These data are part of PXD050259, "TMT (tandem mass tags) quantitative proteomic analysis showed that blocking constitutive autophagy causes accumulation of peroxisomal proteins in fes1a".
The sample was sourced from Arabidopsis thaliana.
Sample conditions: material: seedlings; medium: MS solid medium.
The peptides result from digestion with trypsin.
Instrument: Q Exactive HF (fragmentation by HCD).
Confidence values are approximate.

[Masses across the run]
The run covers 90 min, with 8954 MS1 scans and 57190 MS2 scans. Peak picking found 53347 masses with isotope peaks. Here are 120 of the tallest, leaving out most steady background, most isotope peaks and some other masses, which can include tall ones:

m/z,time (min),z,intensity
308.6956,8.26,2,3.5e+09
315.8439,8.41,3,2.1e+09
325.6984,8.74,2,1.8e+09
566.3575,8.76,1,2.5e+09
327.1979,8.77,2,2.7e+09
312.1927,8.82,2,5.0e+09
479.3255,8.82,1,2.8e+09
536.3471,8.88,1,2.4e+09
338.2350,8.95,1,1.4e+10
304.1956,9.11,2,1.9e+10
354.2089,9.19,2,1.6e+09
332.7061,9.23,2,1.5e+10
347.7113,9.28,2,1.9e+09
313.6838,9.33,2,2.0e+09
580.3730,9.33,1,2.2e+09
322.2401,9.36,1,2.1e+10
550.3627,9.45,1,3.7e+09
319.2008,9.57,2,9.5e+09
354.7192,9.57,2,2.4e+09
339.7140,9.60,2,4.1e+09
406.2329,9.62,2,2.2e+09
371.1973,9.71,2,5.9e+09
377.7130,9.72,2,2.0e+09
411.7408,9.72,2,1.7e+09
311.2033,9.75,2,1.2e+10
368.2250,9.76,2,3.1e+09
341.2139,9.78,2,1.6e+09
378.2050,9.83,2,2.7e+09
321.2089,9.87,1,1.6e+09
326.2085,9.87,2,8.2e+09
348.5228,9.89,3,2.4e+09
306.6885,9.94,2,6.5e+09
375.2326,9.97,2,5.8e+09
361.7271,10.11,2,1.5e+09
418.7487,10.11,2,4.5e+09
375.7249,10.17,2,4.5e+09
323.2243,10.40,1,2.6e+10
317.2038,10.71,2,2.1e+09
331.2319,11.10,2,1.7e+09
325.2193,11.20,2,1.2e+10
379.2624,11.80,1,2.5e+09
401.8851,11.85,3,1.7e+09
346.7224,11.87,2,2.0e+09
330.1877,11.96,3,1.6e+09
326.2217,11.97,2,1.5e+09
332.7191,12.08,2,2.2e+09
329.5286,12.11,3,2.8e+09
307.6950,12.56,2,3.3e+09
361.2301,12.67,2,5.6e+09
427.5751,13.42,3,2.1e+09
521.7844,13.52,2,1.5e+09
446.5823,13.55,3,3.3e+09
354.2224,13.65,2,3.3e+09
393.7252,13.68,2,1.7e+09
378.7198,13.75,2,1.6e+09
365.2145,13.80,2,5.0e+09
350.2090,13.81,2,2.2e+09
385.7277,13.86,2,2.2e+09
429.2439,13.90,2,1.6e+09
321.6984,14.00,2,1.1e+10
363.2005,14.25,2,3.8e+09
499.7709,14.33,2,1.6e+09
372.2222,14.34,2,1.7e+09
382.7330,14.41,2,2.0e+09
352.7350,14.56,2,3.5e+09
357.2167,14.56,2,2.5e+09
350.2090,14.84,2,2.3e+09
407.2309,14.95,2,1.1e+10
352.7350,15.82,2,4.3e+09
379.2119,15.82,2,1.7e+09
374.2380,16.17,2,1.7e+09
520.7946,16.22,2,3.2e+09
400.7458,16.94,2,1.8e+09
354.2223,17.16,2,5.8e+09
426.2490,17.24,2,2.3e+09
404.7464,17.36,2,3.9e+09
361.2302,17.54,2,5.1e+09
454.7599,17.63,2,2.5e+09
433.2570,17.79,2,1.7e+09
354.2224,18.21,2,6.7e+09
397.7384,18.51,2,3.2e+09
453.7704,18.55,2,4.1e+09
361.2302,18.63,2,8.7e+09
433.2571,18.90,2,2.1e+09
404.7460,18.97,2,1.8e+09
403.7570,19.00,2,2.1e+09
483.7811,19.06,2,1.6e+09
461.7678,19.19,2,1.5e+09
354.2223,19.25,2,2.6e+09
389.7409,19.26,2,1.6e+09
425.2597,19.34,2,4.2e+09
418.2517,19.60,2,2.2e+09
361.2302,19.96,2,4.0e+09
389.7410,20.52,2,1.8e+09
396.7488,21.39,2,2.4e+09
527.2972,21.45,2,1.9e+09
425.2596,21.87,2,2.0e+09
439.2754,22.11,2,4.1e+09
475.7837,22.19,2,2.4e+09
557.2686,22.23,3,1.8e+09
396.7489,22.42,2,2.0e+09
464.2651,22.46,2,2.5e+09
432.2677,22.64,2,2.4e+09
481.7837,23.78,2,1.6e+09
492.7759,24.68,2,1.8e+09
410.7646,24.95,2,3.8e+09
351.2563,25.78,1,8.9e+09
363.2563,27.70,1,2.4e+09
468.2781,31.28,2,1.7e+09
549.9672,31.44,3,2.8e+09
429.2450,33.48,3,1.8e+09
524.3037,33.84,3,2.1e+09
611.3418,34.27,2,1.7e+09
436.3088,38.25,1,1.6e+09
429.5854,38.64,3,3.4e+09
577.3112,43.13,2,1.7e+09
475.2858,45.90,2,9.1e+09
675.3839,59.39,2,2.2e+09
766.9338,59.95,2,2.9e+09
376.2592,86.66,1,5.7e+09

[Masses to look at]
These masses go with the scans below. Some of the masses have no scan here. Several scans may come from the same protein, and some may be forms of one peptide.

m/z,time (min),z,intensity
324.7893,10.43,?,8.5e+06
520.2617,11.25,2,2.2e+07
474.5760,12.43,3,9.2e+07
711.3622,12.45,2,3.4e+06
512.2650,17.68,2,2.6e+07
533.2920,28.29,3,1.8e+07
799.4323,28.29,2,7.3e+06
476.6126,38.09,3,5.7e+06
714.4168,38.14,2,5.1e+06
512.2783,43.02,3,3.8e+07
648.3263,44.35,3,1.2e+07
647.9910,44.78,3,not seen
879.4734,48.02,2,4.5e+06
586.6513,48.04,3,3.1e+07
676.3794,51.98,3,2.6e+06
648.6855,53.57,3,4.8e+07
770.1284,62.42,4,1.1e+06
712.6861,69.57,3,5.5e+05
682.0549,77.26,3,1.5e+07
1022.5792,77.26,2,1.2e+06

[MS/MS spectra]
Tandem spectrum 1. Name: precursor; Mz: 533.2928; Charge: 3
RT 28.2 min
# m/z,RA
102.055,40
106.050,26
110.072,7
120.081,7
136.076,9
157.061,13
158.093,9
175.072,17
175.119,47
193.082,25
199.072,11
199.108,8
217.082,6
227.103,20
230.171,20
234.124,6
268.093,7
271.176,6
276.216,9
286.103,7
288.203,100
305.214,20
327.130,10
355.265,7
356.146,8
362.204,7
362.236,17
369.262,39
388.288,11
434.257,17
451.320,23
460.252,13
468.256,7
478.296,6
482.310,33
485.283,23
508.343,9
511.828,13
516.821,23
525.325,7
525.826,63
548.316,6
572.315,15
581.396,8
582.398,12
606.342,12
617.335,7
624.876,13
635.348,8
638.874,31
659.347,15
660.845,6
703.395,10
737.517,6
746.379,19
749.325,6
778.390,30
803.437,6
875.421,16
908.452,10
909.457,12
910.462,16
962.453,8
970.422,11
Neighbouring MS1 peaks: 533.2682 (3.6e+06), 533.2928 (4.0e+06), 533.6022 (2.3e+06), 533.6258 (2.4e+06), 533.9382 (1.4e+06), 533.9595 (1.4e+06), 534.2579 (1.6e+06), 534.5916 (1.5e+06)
First choice: (+304.21)-K(+304.21)PESPEESS
Assignment confidence: strong
From: 24-methylenesterol C-methyltransferase 2 (SMT2, Q39227)
Explained peaks:
106.050 y1+
193.082 y2+
737.517 b1+
369.262 b1++
482.310 b3++
525.826 b4++
638.874 b6++
703.395 b7++
175.072 y2-H2O+
516.821 b4-H2O++
356.146 internal PEE
102.055 Imm-E
305.214 cleaved tag

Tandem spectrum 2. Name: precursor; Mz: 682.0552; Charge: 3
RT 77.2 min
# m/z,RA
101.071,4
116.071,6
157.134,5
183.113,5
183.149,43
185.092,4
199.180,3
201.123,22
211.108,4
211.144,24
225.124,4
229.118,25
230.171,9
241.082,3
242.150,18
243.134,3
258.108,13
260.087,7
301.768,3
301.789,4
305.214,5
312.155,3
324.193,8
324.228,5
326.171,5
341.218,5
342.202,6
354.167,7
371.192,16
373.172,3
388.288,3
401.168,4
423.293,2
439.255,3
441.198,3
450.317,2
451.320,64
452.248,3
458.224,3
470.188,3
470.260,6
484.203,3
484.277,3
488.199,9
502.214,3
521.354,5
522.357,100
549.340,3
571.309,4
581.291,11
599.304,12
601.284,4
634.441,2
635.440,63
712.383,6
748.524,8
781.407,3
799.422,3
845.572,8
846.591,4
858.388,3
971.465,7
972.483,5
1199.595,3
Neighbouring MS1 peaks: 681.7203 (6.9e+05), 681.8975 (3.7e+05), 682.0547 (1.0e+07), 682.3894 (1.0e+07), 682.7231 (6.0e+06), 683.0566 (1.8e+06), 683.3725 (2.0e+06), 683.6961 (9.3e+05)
First choice: EVLQELSGDLDPIIAK(+304.21)
Assignment confidence: very strong
From: Uncharacterized protein (AXX17_At3g56830, A0A178VJL9)
Explained peaks:
451.320 y1+
522.357 y2+
635.440 y3+
748.524 y4+
845.572 y5+
423.293 y5++
229.118 b2+
342.202 b3+
470.260 b4+
599.304 b5+
712.383 b6+
799.422 b7+
971.465 b9+
211.108 b2-H2O+
324.193 b3-H2O+
452.248 b4-H2O+
581.291 b5-H2O+
781.407 b7-H2O+
201.123 a2+
571.309 a5+
183.149 internal PI-CO
211.144 internal PI
225.124 internal EL-H2O
242.150 internal LQ
243.134 internal EL
258.108 internal QE
260.087 internal SGD
324.228 internal PII
326.171 internal LDP
341.218 internal VLQ
371.192 internal LQE
373.172 internal LSGD
401.168 internal GDLD
439.255 internal LDPI
441.198 internal DLDP
458.224 internal QELS
484.277 internal LQEL
101.071 Imm-Q
305.214 cleaved tag

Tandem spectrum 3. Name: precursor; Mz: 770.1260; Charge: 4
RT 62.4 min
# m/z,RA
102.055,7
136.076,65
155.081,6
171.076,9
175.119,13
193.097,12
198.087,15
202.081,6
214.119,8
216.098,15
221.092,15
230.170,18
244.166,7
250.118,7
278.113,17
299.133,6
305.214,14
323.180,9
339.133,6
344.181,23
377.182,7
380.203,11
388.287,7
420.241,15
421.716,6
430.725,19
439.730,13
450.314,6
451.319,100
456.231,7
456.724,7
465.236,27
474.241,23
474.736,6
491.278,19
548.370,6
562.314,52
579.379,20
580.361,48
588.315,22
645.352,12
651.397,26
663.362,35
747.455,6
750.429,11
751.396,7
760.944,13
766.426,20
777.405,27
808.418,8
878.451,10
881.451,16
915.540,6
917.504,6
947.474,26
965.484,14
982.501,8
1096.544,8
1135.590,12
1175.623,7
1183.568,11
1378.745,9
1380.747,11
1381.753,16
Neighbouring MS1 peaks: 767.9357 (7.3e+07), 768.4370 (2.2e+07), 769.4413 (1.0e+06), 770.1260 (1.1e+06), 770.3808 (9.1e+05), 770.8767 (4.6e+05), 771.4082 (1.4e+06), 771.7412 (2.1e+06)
First choice: (+304.21)-DAATNTSLGYGYVNYSNTDDAEK(+304.21)
Assignment confidence: very strong
From: Polyadenylate-binding protein 4 (PAB4, O22173)
Explained peaks:
451.319 y1+
580.361 y2+
651.397 y3+
766.426 y4+
881.451 y5+
982.501 y6+
1096.544 y7+
1183.568 y8+
420.241 b1+
491.278 b2+
562.314 b3+
663.362 b4+
777.405 b5+
878.451 b6+
965.484 b7+
1135.590 b9+
645.352 b4-H2O+
947.474 b7-H2O+
193.097 internal GY-CO
198.087 internal TN-H2O
202.081 internal SN
214.119 internal VN
216.098 internal TN
221.092 internal GY
250.118 internal NY-CO
278.113 internal NY
377.182 internal YVN
102.055 Imm-E
136.076 Imm-Y
305.214 cleaved tag

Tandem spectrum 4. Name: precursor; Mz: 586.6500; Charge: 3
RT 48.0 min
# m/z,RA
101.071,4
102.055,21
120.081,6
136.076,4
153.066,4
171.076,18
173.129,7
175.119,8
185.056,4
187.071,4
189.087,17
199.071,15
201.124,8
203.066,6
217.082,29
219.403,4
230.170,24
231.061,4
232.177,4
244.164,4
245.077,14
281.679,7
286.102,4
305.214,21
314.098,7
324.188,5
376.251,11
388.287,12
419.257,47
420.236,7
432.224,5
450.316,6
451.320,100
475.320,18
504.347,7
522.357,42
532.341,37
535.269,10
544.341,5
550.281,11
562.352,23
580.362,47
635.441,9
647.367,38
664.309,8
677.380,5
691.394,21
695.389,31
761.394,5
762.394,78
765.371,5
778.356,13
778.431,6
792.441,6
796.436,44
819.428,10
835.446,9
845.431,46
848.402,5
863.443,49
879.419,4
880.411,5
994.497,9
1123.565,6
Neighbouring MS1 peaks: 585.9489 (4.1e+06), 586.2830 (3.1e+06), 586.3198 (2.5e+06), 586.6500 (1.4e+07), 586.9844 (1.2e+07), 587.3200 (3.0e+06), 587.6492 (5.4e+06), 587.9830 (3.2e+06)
First choice: (+304.21)-NLDDTVTDEK(+304.21)
Assignment confidence: very strong
From: Polyadenylate-binding protein 4 (PAB4, O22173)
Explained peaks:
451.320 y1+
580.362 y2+
695.389 y3+
796.436 y4+
419.257 b1+
532.341 b2+
647.367 b3+
762.394 b4+
863.443 b5+
562.352 y2-H2O+
281.679 y2-H2O++
677.380 y3-H2O+
778.431 y4-H2O+
845.431 b5-H2O+
504.347 a2+
835.446 a5+
173.129 internal TV-CO
189.087 internal DT-CO
199.071 internal DT-H2O
201.124 internal TV
203.066 internal DD-CO
217.082 internal DT
231.061 internal DD
245.077 internal DE
102.055 Imm-E
305.214 cleaved tag
Looks chimeric with: (+304.21)-DDENVNSQPFMR (3+), giving y1+ 175.119, b2+ 535.269, y4+ 550.281, b3+ 664.309, y6+ 765.371, b4+ 778.356, y7+ 879.419

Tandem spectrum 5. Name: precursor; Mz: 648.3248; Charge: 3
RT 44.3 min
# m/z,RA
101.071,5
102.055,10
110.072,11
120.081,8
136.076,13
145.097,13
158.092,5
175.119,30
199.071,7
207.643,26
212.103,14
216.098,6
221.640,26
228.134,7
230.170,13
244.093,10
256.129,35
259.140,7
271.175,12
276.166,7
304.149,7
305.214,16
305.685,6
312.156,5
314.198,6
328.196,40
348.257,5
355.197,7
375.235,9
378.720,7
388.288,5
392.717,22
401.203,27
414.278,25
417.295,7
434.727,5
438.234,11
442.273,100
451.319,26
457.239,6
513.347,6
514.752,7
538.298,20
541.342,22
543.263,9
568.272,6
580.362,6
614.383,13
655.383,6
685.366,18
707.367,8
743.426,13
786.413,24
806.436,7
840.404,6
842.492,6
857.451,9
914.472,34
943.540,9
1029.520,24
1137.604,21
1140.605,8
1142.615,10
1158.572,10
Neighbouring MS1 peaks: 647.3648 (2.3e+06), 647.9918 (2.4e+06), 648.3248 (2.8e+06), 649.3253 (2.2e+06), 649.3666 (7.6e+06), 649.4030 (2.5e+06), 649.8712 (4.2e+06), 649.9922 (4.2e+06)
First choice: (+304.21)-HVNEEDGATFYVTR isolated at M+1
Assignment confidence: very strong
From: Uncharacterized protein (AXX17_At3g56830, A0A178VJL9)
Explained peaks:
175.119 y1+
276.166 y2+
375.235 y3+
538.298 y4+
685.366 y5+
786.413 y6+
857.451 y7+
914.472 y8+
442.273 b1+
221.640 b1++
541.342 b2+
271.175 b2++
655.383 b3+
328.196 b3++
392.717 b4++
457.239 b5++
514.752 b6++
543.263 b7++
158.092 y1-NH3+
259.140 y2-NH3+
414.278 a1+
513.347 a2+
216.098 internal NE-CO
244.093 internal NE
102.055 Imm-E
110.072 Imm-H
120.081 Imm-F
136.076 Imm-Y
305.214 cleaved tag

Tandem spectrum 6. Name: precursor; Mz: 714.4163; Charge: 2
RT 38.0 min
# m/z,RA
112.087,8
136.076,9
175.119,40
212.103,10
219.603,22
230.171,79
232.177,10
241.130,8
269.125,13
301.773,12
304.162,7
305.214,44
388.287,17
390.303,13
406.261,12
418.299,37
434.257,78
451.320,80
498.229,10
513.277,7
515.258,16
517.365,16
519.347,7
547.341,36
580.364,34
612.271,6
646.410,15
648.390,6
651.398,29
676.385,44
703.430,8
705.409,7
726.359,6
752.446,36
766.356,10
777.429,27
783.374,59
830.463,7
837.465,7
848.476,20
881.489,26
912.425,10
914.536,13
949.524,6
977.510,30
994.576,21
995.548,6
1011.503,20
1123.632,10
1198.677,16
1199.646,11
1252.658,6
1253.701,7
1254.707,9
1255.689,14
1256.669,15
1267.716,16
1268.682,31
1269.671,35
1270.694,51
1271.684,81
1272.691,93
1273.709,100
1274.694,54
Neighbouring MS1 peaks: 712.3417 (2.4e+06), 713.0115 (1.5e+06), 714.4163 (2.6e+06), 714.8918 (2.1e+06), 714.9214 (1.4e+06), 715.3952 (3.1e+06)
First choice: (+304.21)-EIETAEK(+304.21)
Assignment confidence: very strong
From: 24-methylenesterol C-methyltransferase 2 (SMT2, Q39227)
Explained peaks:
451.320 y1+
580.364 y2+
651.398 y3+
752.446 y4+
881.489 y5+
994.576 y6+
434.257 b1+
547.341 b2+
676.385 b3+
777.429 b4+
848.476 b5+
977.510 b6+
830.463 b5-H2O+
406.261 a1+
519.347 a2+
648.390 a3+
705.409 prec-H2O++
305.214 cleaved tag
Looks chimeric with: (+304.21)-LVEGPNPNER (2+), giving y1+ 175.119, y2+ 304.162, y4+ 515.258, b2+ 517.365, b3+ 646.410, b4+ 703.430, y7+ 783.374

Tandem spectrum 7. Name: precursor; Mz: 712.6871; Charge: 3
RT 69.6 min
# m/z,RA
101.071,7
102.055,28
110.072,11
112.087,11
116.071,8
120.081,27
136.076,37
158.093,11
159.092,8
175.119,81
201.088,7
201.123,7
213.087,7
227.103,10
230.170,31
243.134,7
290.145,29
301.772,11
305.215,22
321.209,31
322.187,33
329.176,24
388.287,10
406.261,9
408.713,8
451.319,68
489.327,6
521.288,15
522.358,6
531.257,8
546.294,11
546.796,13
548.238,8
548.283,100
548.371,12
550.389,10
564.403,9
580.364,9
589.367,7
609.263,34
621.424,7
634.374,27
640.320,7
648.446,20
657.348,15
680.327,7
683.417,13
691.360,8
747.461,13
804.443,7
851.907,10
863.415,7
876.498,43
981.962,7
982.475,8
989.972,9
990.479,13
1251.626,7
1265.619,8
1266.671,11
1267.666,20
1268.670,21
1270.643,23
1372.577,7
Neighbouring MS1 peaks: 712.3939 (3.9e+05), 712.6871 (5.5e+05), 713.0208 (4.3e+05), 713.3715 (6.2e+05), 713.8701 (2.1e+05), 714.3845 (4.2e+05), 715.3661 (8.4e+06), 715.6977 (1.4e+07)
First choice: (+304.21)-ESLLEETEEDYYRR
Assignment confidence: very strong
From: Uncharacterized protein (AXX17_At3g56830, A0A178VJL9)
Explained peaks:
175.119 y1+
657.348 y4+
329.176 y4++
851.907 y13++
521.288 b2+
634.374 b3+
747.461 b4+
876.498 b5+
158.093 y1-NH3+
640.320 y4-NH3+
1372.577 y10-NH3+
406.261 a1+
102.055 Imm-E
112.087 Imm-R-NH3
136.076 Imm-Y
305.215 cleaved tag

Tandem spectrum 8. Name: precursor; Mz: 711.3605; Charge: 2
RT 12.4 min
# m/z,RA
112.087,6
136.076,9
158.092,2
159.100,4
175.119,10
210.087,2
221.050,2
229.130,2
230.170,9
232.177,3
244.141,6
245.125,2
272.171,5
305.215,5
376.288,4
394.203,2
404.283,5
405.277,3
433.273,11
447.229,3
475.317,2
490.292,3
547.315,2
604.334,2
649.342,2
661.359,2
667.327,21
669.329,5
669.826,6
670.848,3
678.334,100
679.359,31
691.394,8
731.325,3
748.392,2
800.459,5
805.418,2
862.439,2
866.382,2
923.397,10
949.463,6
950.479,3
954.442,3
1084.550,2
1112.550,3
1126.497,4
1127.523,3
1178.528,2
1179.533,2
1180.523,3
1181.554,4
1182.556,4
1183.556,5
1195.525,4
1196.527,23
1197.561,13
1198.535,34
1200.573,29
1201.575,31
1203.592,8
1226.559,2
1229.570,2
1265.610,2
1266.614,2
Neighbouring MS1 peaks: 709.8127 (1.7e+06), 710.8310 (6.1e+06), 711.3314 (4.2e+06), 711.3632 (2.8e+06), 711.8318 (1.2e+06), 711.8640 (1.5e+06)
First choice: (+304.21)-VATDHM(+15.99)GQSR
Assignment confidence: strong
From: Polyadenylate-binding protein 4 (PAB4, O22173)
Explained peaks:
175.119 y1+
447.229 y4+
731.325 y6+
404.283 b1+
475.317 b2+
691.394 b4+
158.092 y1-NH3+
244.141 y2-H2O+
245.125 y2-NH3+
667.327 y6-CH4SO+
954.442 y9-CH4SO+
376.288 a1+
679.359 prec-CH4SO++
112.087 Imm-R-NH3
305.215 cleaved tag

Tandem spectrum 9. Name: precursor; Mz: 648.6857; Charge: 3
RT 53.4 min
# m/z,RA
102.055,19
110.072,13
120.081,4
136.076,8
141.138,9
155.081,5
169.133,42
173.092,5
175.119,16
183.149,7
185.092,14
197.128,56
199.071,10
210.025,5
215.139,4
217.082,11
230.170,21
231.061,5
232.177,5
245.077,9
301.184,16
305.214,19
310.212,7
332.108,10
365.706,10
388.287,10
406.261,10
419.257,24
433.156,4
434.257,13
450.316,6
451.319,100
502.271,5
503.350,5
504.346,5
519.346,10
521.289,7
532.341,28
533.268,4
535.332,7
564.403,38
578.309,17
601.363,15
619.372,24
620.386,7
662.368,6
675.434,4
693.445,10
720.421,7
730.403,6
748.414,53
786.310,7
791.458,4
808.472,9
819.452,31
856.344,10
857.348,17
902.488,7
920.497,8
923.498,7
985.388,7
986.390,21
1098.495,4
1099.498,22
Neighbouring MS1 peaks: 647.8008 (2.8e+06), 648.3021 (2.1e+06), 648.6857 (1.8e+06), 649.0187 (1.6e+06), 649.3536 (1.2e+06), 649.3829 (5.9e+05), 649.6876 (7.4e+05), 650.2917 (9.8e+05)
First choice: (+304.21)-NLSEATTDDELK(+304.21)
Assignment confidence: very strong
From: Polyadenylate-binding protein 4 (PAB4, O22173)
Explained peaks:
451.319 y1+
564.403 y2+
693.445 y3+
808.472 y4+
923.498 y5+
419.257 b1+
532.341 b2+
619.372 b3+
748.414 b4+
819.452 b5+
920.497 b6+
675.434 y3-H2O+
601.363 b3-H2O+
730.403 b4-H2O+
902.488 b6-H2O+
504.346 a2+
720.421 a4+
791.458 a5+
155.081 internal AT-H2O
173.092 internal AT
199.071 internal SE-H2O
217.082 internal SE
231.061 internal DD
245.077 internal DE
332.108 internal TDD
433.156 internal TTDD
102.055 Imm-E
305.214 cleaved tag

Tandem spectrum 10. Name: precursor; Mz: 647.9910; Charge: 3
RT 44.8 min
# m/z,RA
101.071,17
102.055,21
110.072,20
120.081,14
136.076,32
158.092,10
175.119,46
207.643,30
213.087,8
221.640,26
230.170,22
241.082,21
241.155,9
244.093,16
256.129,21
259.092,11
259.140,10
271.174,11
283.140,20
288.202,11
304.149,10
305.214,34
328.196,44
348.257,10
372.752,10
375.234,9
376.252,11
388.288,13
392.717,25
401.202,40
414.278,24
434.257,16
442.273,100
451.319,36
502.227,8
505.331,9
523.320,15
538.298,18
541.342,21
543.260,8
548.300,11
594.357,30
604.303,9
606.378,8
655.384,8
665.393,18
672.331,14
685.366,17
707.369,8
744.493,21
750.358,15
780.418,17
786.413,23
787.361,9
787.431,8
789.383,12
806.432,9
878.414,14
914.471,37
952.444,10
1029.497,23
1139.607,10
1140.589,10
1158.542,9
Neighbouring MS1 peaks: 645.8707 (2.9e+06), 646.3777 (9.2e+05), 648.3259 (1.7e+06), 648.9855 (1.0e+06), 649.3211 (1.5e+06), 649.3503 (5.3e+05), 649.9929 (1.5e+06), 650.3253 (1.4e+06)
First choice: (+304.21)-HVNEEDGATFYVTR
Assignment confidence: very strong
From: Uncharacterized protein (AXX17_At3g56830, A0A178VJL9)
Explained peaks:
175.119 y1+
375.234 y3+
538.298 y4+
685.366 y5+
786.413 y6+
914.471 y8+
1029.497 y9+
1158.542 y10+
442.273 b1+
221.640 b1++
541.342 b2+
271.174 b2++
655.384 b3+
328.196 b3++
392.717 b4++
543.260 b7++
158.092 y1-NH3+
259.140 y2-NH3+
414.278 a1+
241.082 internal EE-H2O
244.093 internal NE
259.092 internal EE
102.055 Imm-E
110.072 Imm-H
120.081 Imm-F
136.076 Imm-Y
305.214 cleaved tag

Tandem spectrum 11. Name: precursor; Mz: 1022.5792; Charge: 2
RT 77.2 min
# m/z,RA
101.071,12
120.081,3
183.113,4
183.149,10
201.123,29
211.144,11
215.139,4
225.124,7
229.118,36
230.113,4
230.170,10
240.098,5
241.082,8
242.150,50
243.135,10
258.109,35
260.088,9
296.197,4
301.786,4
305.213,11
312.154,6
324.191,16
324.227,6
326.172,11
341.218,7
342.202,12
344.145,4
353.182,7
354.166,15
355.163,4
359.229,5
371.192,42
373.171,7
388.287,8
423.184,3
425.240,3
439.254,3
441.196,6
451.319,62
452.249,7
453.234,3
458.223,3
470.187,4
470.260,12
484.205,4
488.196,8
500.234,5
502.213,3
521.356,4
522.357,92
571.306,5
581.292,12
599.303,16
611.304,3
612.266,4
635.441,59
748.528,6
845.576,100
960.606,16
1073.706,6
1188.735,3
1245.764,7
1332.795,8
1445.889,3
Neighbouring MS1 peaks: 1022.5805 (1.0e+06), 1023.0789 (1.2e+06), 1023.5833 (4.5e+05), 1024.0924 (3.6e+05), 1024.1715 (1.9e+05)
Same neutral mass as scan 2, in a different charge state and at about the same time. The peaks in common include that scan's b3+, b4+, b5+, y1+, y2+, y3+, y4+ and y5+.
First choice: EVLQELSGDLDPIIAK(+304.21)
Assignment confidence: very strong
From: Uncharacterized protein (AXX17_At3g56830, A0A178VJL9)
Explained peaks:
451.319 y1+
522.357 y2+
635.441 y3+
748.528 y4+
845.576 y5+
960.606 y6+
229.118 b2+
342.202 b3+
470.260 b4+
599.303 b5+
324.191 b3-H2O+
452.249 b4-H2O+
453.234 b4-NH3+
581.292 b5-H2O+
201.123 a2+
571.306 a5+
183.149 internal PI-CO
211.144 internal PI
215.139 internal EL-CO
225.124 internal EL-H2O
230.113 internal QE-CO
240.098 internal QE-H2O
242.150 internal LQ
243.135 internal EL
258.109 internal QE
260.088 internal SGD
324.227 internal PII
326.172 internal LDP
341.218 internal VLQ
344.145 internal DLD
353.182 internal LQE-H2O
371.192 internal LQE
373.171 internal LSGD
439.254 internal LDPI
441.196 internal DLDP
458.223 internal QELS
101.071 Imm-Q
305.213 cleaved tag

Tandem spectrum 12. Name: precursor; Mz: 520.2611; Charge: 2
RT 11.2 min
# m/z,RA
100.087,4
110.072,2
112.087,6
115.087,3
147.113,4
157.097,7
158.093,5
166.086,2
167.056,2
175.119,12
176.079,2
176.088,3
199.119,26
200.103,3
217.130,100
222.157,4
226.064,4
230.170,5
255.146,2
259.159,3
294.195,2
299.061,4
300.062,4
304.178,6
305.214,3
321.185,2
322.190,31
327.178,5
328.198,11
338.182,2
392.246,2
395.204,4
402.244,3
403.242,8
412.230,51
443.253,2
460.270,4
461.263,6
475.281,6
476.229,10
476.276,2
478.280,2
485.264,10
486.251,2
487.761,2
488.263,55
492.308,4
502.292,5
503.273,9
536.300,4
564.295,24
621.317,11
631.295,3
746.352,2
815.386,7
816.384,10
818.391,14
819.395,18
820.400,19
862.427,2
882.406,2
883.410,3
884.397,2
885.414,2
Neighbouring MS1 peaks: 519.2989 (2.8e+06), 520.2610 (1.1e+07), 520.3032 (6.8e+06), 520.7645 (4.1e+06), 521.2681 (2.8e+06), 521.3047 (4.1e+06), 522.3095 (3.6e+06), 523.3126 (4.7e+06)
First choice: (+304.21)-SGDGPM(+15.99)R
Assignment confidence: strong
From: Polyadenylate-binding protein 4 (PAB4, O22173)
Explained peaks:
175.119 y1+
476.229 y4+
392.246 b1+
564.295 b3+
621.317 b4+
158.093 y1-NH3+
412.230 y4-CH4SO+
536.300 a3+
488.263 prec-CH4SO++
112.087 Imm-R-NH3
305.214 cleaved tag

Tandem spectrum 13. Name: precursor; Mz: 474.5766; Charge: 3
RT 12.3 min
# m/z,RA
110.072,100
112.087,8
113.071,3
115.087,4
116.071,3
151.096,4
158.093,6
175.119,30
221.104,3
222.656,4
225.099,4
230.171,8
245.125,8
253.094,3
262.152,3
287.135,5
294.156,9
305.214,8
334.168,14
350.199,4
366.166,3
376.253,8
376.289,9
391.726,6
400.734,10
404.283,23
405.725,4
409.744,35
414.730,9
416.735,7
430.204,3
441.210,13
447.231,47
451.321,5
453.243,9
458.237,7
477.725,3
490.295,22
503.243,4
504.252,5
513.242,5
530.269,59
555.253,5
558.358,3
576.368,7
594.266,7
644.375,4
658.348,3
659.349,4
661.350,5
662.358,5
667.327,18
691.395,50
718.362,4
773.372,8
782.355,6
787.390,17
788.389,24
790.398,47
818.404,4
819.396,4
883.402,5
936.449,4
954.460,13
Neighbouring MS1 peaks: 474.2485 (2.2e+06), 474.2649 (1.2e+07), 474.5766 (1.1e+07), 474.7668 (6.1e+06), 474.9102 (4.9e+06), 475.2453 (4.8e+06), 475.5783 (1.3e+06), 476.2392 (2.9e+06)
Same neutral mass as scan 8, in a different charge state and at about the same time. Shared peaks include scan 8's b1+, b4+, y1+ and y4+.
First choice: (+304.21)-VATDHM(+15.99)GQSR
Assignment confidence: very strong
From: Polyadenylate-binding protein 4 (PAB4, O22173)
Explained peaks:
175.119 y1+
262.152 y2+
447.231 y4+
594.266 y5+
366.166 y6++
404.283 b1+
576.368 b3+
691.395 b4+
414.730 b5++
158.093 y1-NH3+
245.125 y2-NH3+
430.204 y4-NH3+
530.269 y5-CH4SO+
667.327 y6-CH4SO+
334.168 y6-CH4SO++
782.355 y7-CH4SO+
883.402 y8-CH4SO+
558.358 b3-H2O+
405.725 b5-H2O++
376.289 a1+
453.243 prec-CH4SO+++
225.099 internal DH-CO
253.094 internal DH
110.072 Imm-H
112.087 Imm-R-NH3
305.214 cleaved tag

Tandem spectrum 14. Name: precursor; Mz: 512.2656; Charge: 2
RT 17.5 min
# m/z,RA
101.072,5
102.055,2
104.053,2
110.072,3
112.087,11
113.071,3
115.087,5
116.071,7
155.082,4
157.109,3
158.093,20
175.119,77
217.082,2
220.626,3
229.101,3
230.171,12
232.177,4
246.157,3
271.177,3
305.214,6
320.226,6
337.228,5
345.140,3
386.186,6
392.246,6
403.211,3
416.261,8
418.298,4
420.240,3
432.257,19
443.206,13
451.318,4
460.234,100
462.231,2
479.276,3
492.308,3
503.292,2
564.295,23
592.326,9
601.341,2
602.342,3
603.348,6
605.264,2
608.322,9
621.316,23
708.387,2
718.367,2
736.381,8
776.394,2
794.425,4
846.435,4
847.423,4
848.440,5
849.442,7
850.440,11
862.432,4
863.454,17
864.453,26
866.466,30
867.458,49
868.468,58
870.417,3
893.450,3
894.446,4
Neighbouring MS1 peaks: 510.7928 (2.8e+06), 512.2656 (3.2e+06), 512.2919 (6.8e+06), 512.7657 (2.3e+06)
Relative to scan 12, this peptide measures about 15.99 Da lighter. The peaks in common include scan 12's b1+, b3+, b4+ and y1+. Shifted by that mass: that scan's y4+ to 460.234.
First choice: (+304.21)-SGDGPMR
Assignment confidence: strong
From: Polyadenylate-binding protein 4 (PAB4, O22173)
Explained peaks:
175.119 y1+
403.211 y3+
460.234 y4+
392.246 b1+
564.295 b3+
621.316 b4+
718.367 b5+
157.109 y1-H2O+
158.093 y1-NH3+
386.186 y3-NH3+
443.206 y4-NH3+
104.053 Imm-M
112.087 Imm-R-NH3
305.214 cleaved tag

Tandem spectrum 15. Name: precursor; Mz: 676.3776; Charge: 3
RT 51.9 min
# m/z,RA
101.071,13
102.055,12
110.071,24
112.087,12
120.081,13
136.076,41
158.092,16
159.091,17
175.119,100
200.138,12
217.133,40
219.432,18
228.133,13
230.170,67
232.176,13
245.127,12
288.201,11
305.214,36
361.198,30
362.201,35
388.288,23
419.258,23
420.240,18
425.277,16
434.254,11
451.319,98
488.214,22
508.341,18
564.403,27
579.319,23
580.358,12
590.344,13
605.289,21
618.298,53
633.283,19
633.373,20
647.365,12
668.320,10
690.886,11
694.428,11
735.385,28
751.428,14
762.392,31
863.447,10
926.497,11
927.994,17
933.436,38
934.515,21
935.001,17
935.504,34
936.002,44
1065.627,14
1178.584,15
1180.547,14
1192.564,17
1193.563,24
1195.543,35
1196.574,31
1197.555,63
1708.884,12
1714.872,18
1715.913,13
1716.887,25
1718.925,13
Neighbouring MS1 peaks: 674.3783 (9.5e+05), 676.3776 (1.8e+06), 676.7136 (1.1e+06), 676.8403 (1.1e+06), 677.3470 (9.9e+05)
Compared with scan 4, the neutral mass is about 269.18 Da heavier. The peaks in common include scan 4's b1+, b3+, b4+ and b5+. Moved by the same mass: scan 4's y4+ to 1065.627 (y6+ here).
First choice: (+304.21)-NLDDTVTDEK(+304.21)LR
Assignment confidence: very strong
From: Polyadenylate-binding protein 4 (PAB4, O22173)
Explained peaks:
175.119 y1+
288.201 y2+
425.277 y4++
1065.627 y6+
633.373 y8++
690.886 y9++
419.258 b1+
647.365 b3+
762.392 b4+
863.447 b5+
1178.584 b8+
158.092 y1-NH3+
102.055 Imm-E
112.087 Imm-R-NH3
305.214 cleaved tag

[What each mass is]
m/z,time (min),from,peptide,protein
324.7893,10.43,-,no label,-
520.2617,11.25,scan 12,(+304.21)-SGDGPM(+15.99)R,PAB4
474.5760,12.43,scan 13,(+304.21)-VATDHM(+15.99)GQSR,PAB4
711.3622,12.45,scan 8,(+304.21)-VATDHM(+15.99)GQSR,PAB4
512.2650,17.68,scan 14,(+304.21)-SGDGPMR,PAB4
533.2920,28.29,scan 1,(+304.21)-K(+304.21)PESPEESS,SMT2
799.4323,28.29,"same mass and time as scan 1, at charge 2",(+304.21)-K(+304.21)PESPEESS,SMT2
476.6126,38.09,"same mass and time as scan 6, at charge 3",(+304.21)-EIETAEK(+304.21),SMT2
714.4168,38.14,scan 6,(+304.21)-EIETAEK(+304.21),SMT2
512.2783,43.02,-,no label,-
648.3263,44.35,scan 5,(+304.21)-HVNEEDGATFYVTR isolated at M+1,Uncharacterized protein (A0A178VJL9)
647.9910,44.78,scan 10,(+304.21)-HVNEEDGATFYVTR,Uncharacterized protein (A0A178VJL9)
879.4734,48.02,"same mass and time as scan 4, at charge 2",(+304.21)-NLDDTVTDEK(+304.21),PAB4
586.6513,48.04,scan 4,(+304.21)-NLDDTVTDEK(+304.21),PAB4
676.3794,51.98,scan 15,(+304.21)-NLDDTVTDEK(+304.21)LR,PAB4
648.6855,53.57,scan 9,(+304.21)-NLSEATTDDELK(+304.21),PAB4
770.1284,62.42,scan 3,(+304.21)-DAATNTSLGYGYVNYSNTDDAEK(+304.21),PAB4
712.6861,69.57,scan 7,(+304.21)-ESLLEETEEDYYRR,Uncharacterized protein (A0A178VJL9)
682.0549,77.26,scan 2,EVLQELSGDLDPIIAK(+304.21),Uncharacterized protein (A0A178VJL9)
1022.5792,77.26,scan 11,EVLQELSGDLDPIIAK(+304.21),Uncharacterized protein (A0A178VJL9)

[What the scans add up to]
- Scans 1 and 6: 2 peptides of 24-methylenesterol C-methyltransferase 2 (SMT2, Q39227). These scans cover residues 63-69 and 353-361 of its 361 residues.
- Scans 2, 5, 7, 10 and 11: 3 peptides of Uncharacterized protein (AXX17_At3g56830, A0A178VJL9). These scans cover residues 176-189, 218-231 and 311-326 of its 347 residues.
- Scans 3, 4, 8, 9, 12, 13, 14 and 15: 6 peptides of Polyadenylate-binding protein 4 (PAB4, O22173). These scans cover residues 80-102, 165-174, 231-242, 334-345 and 496-502 of its 662 residues.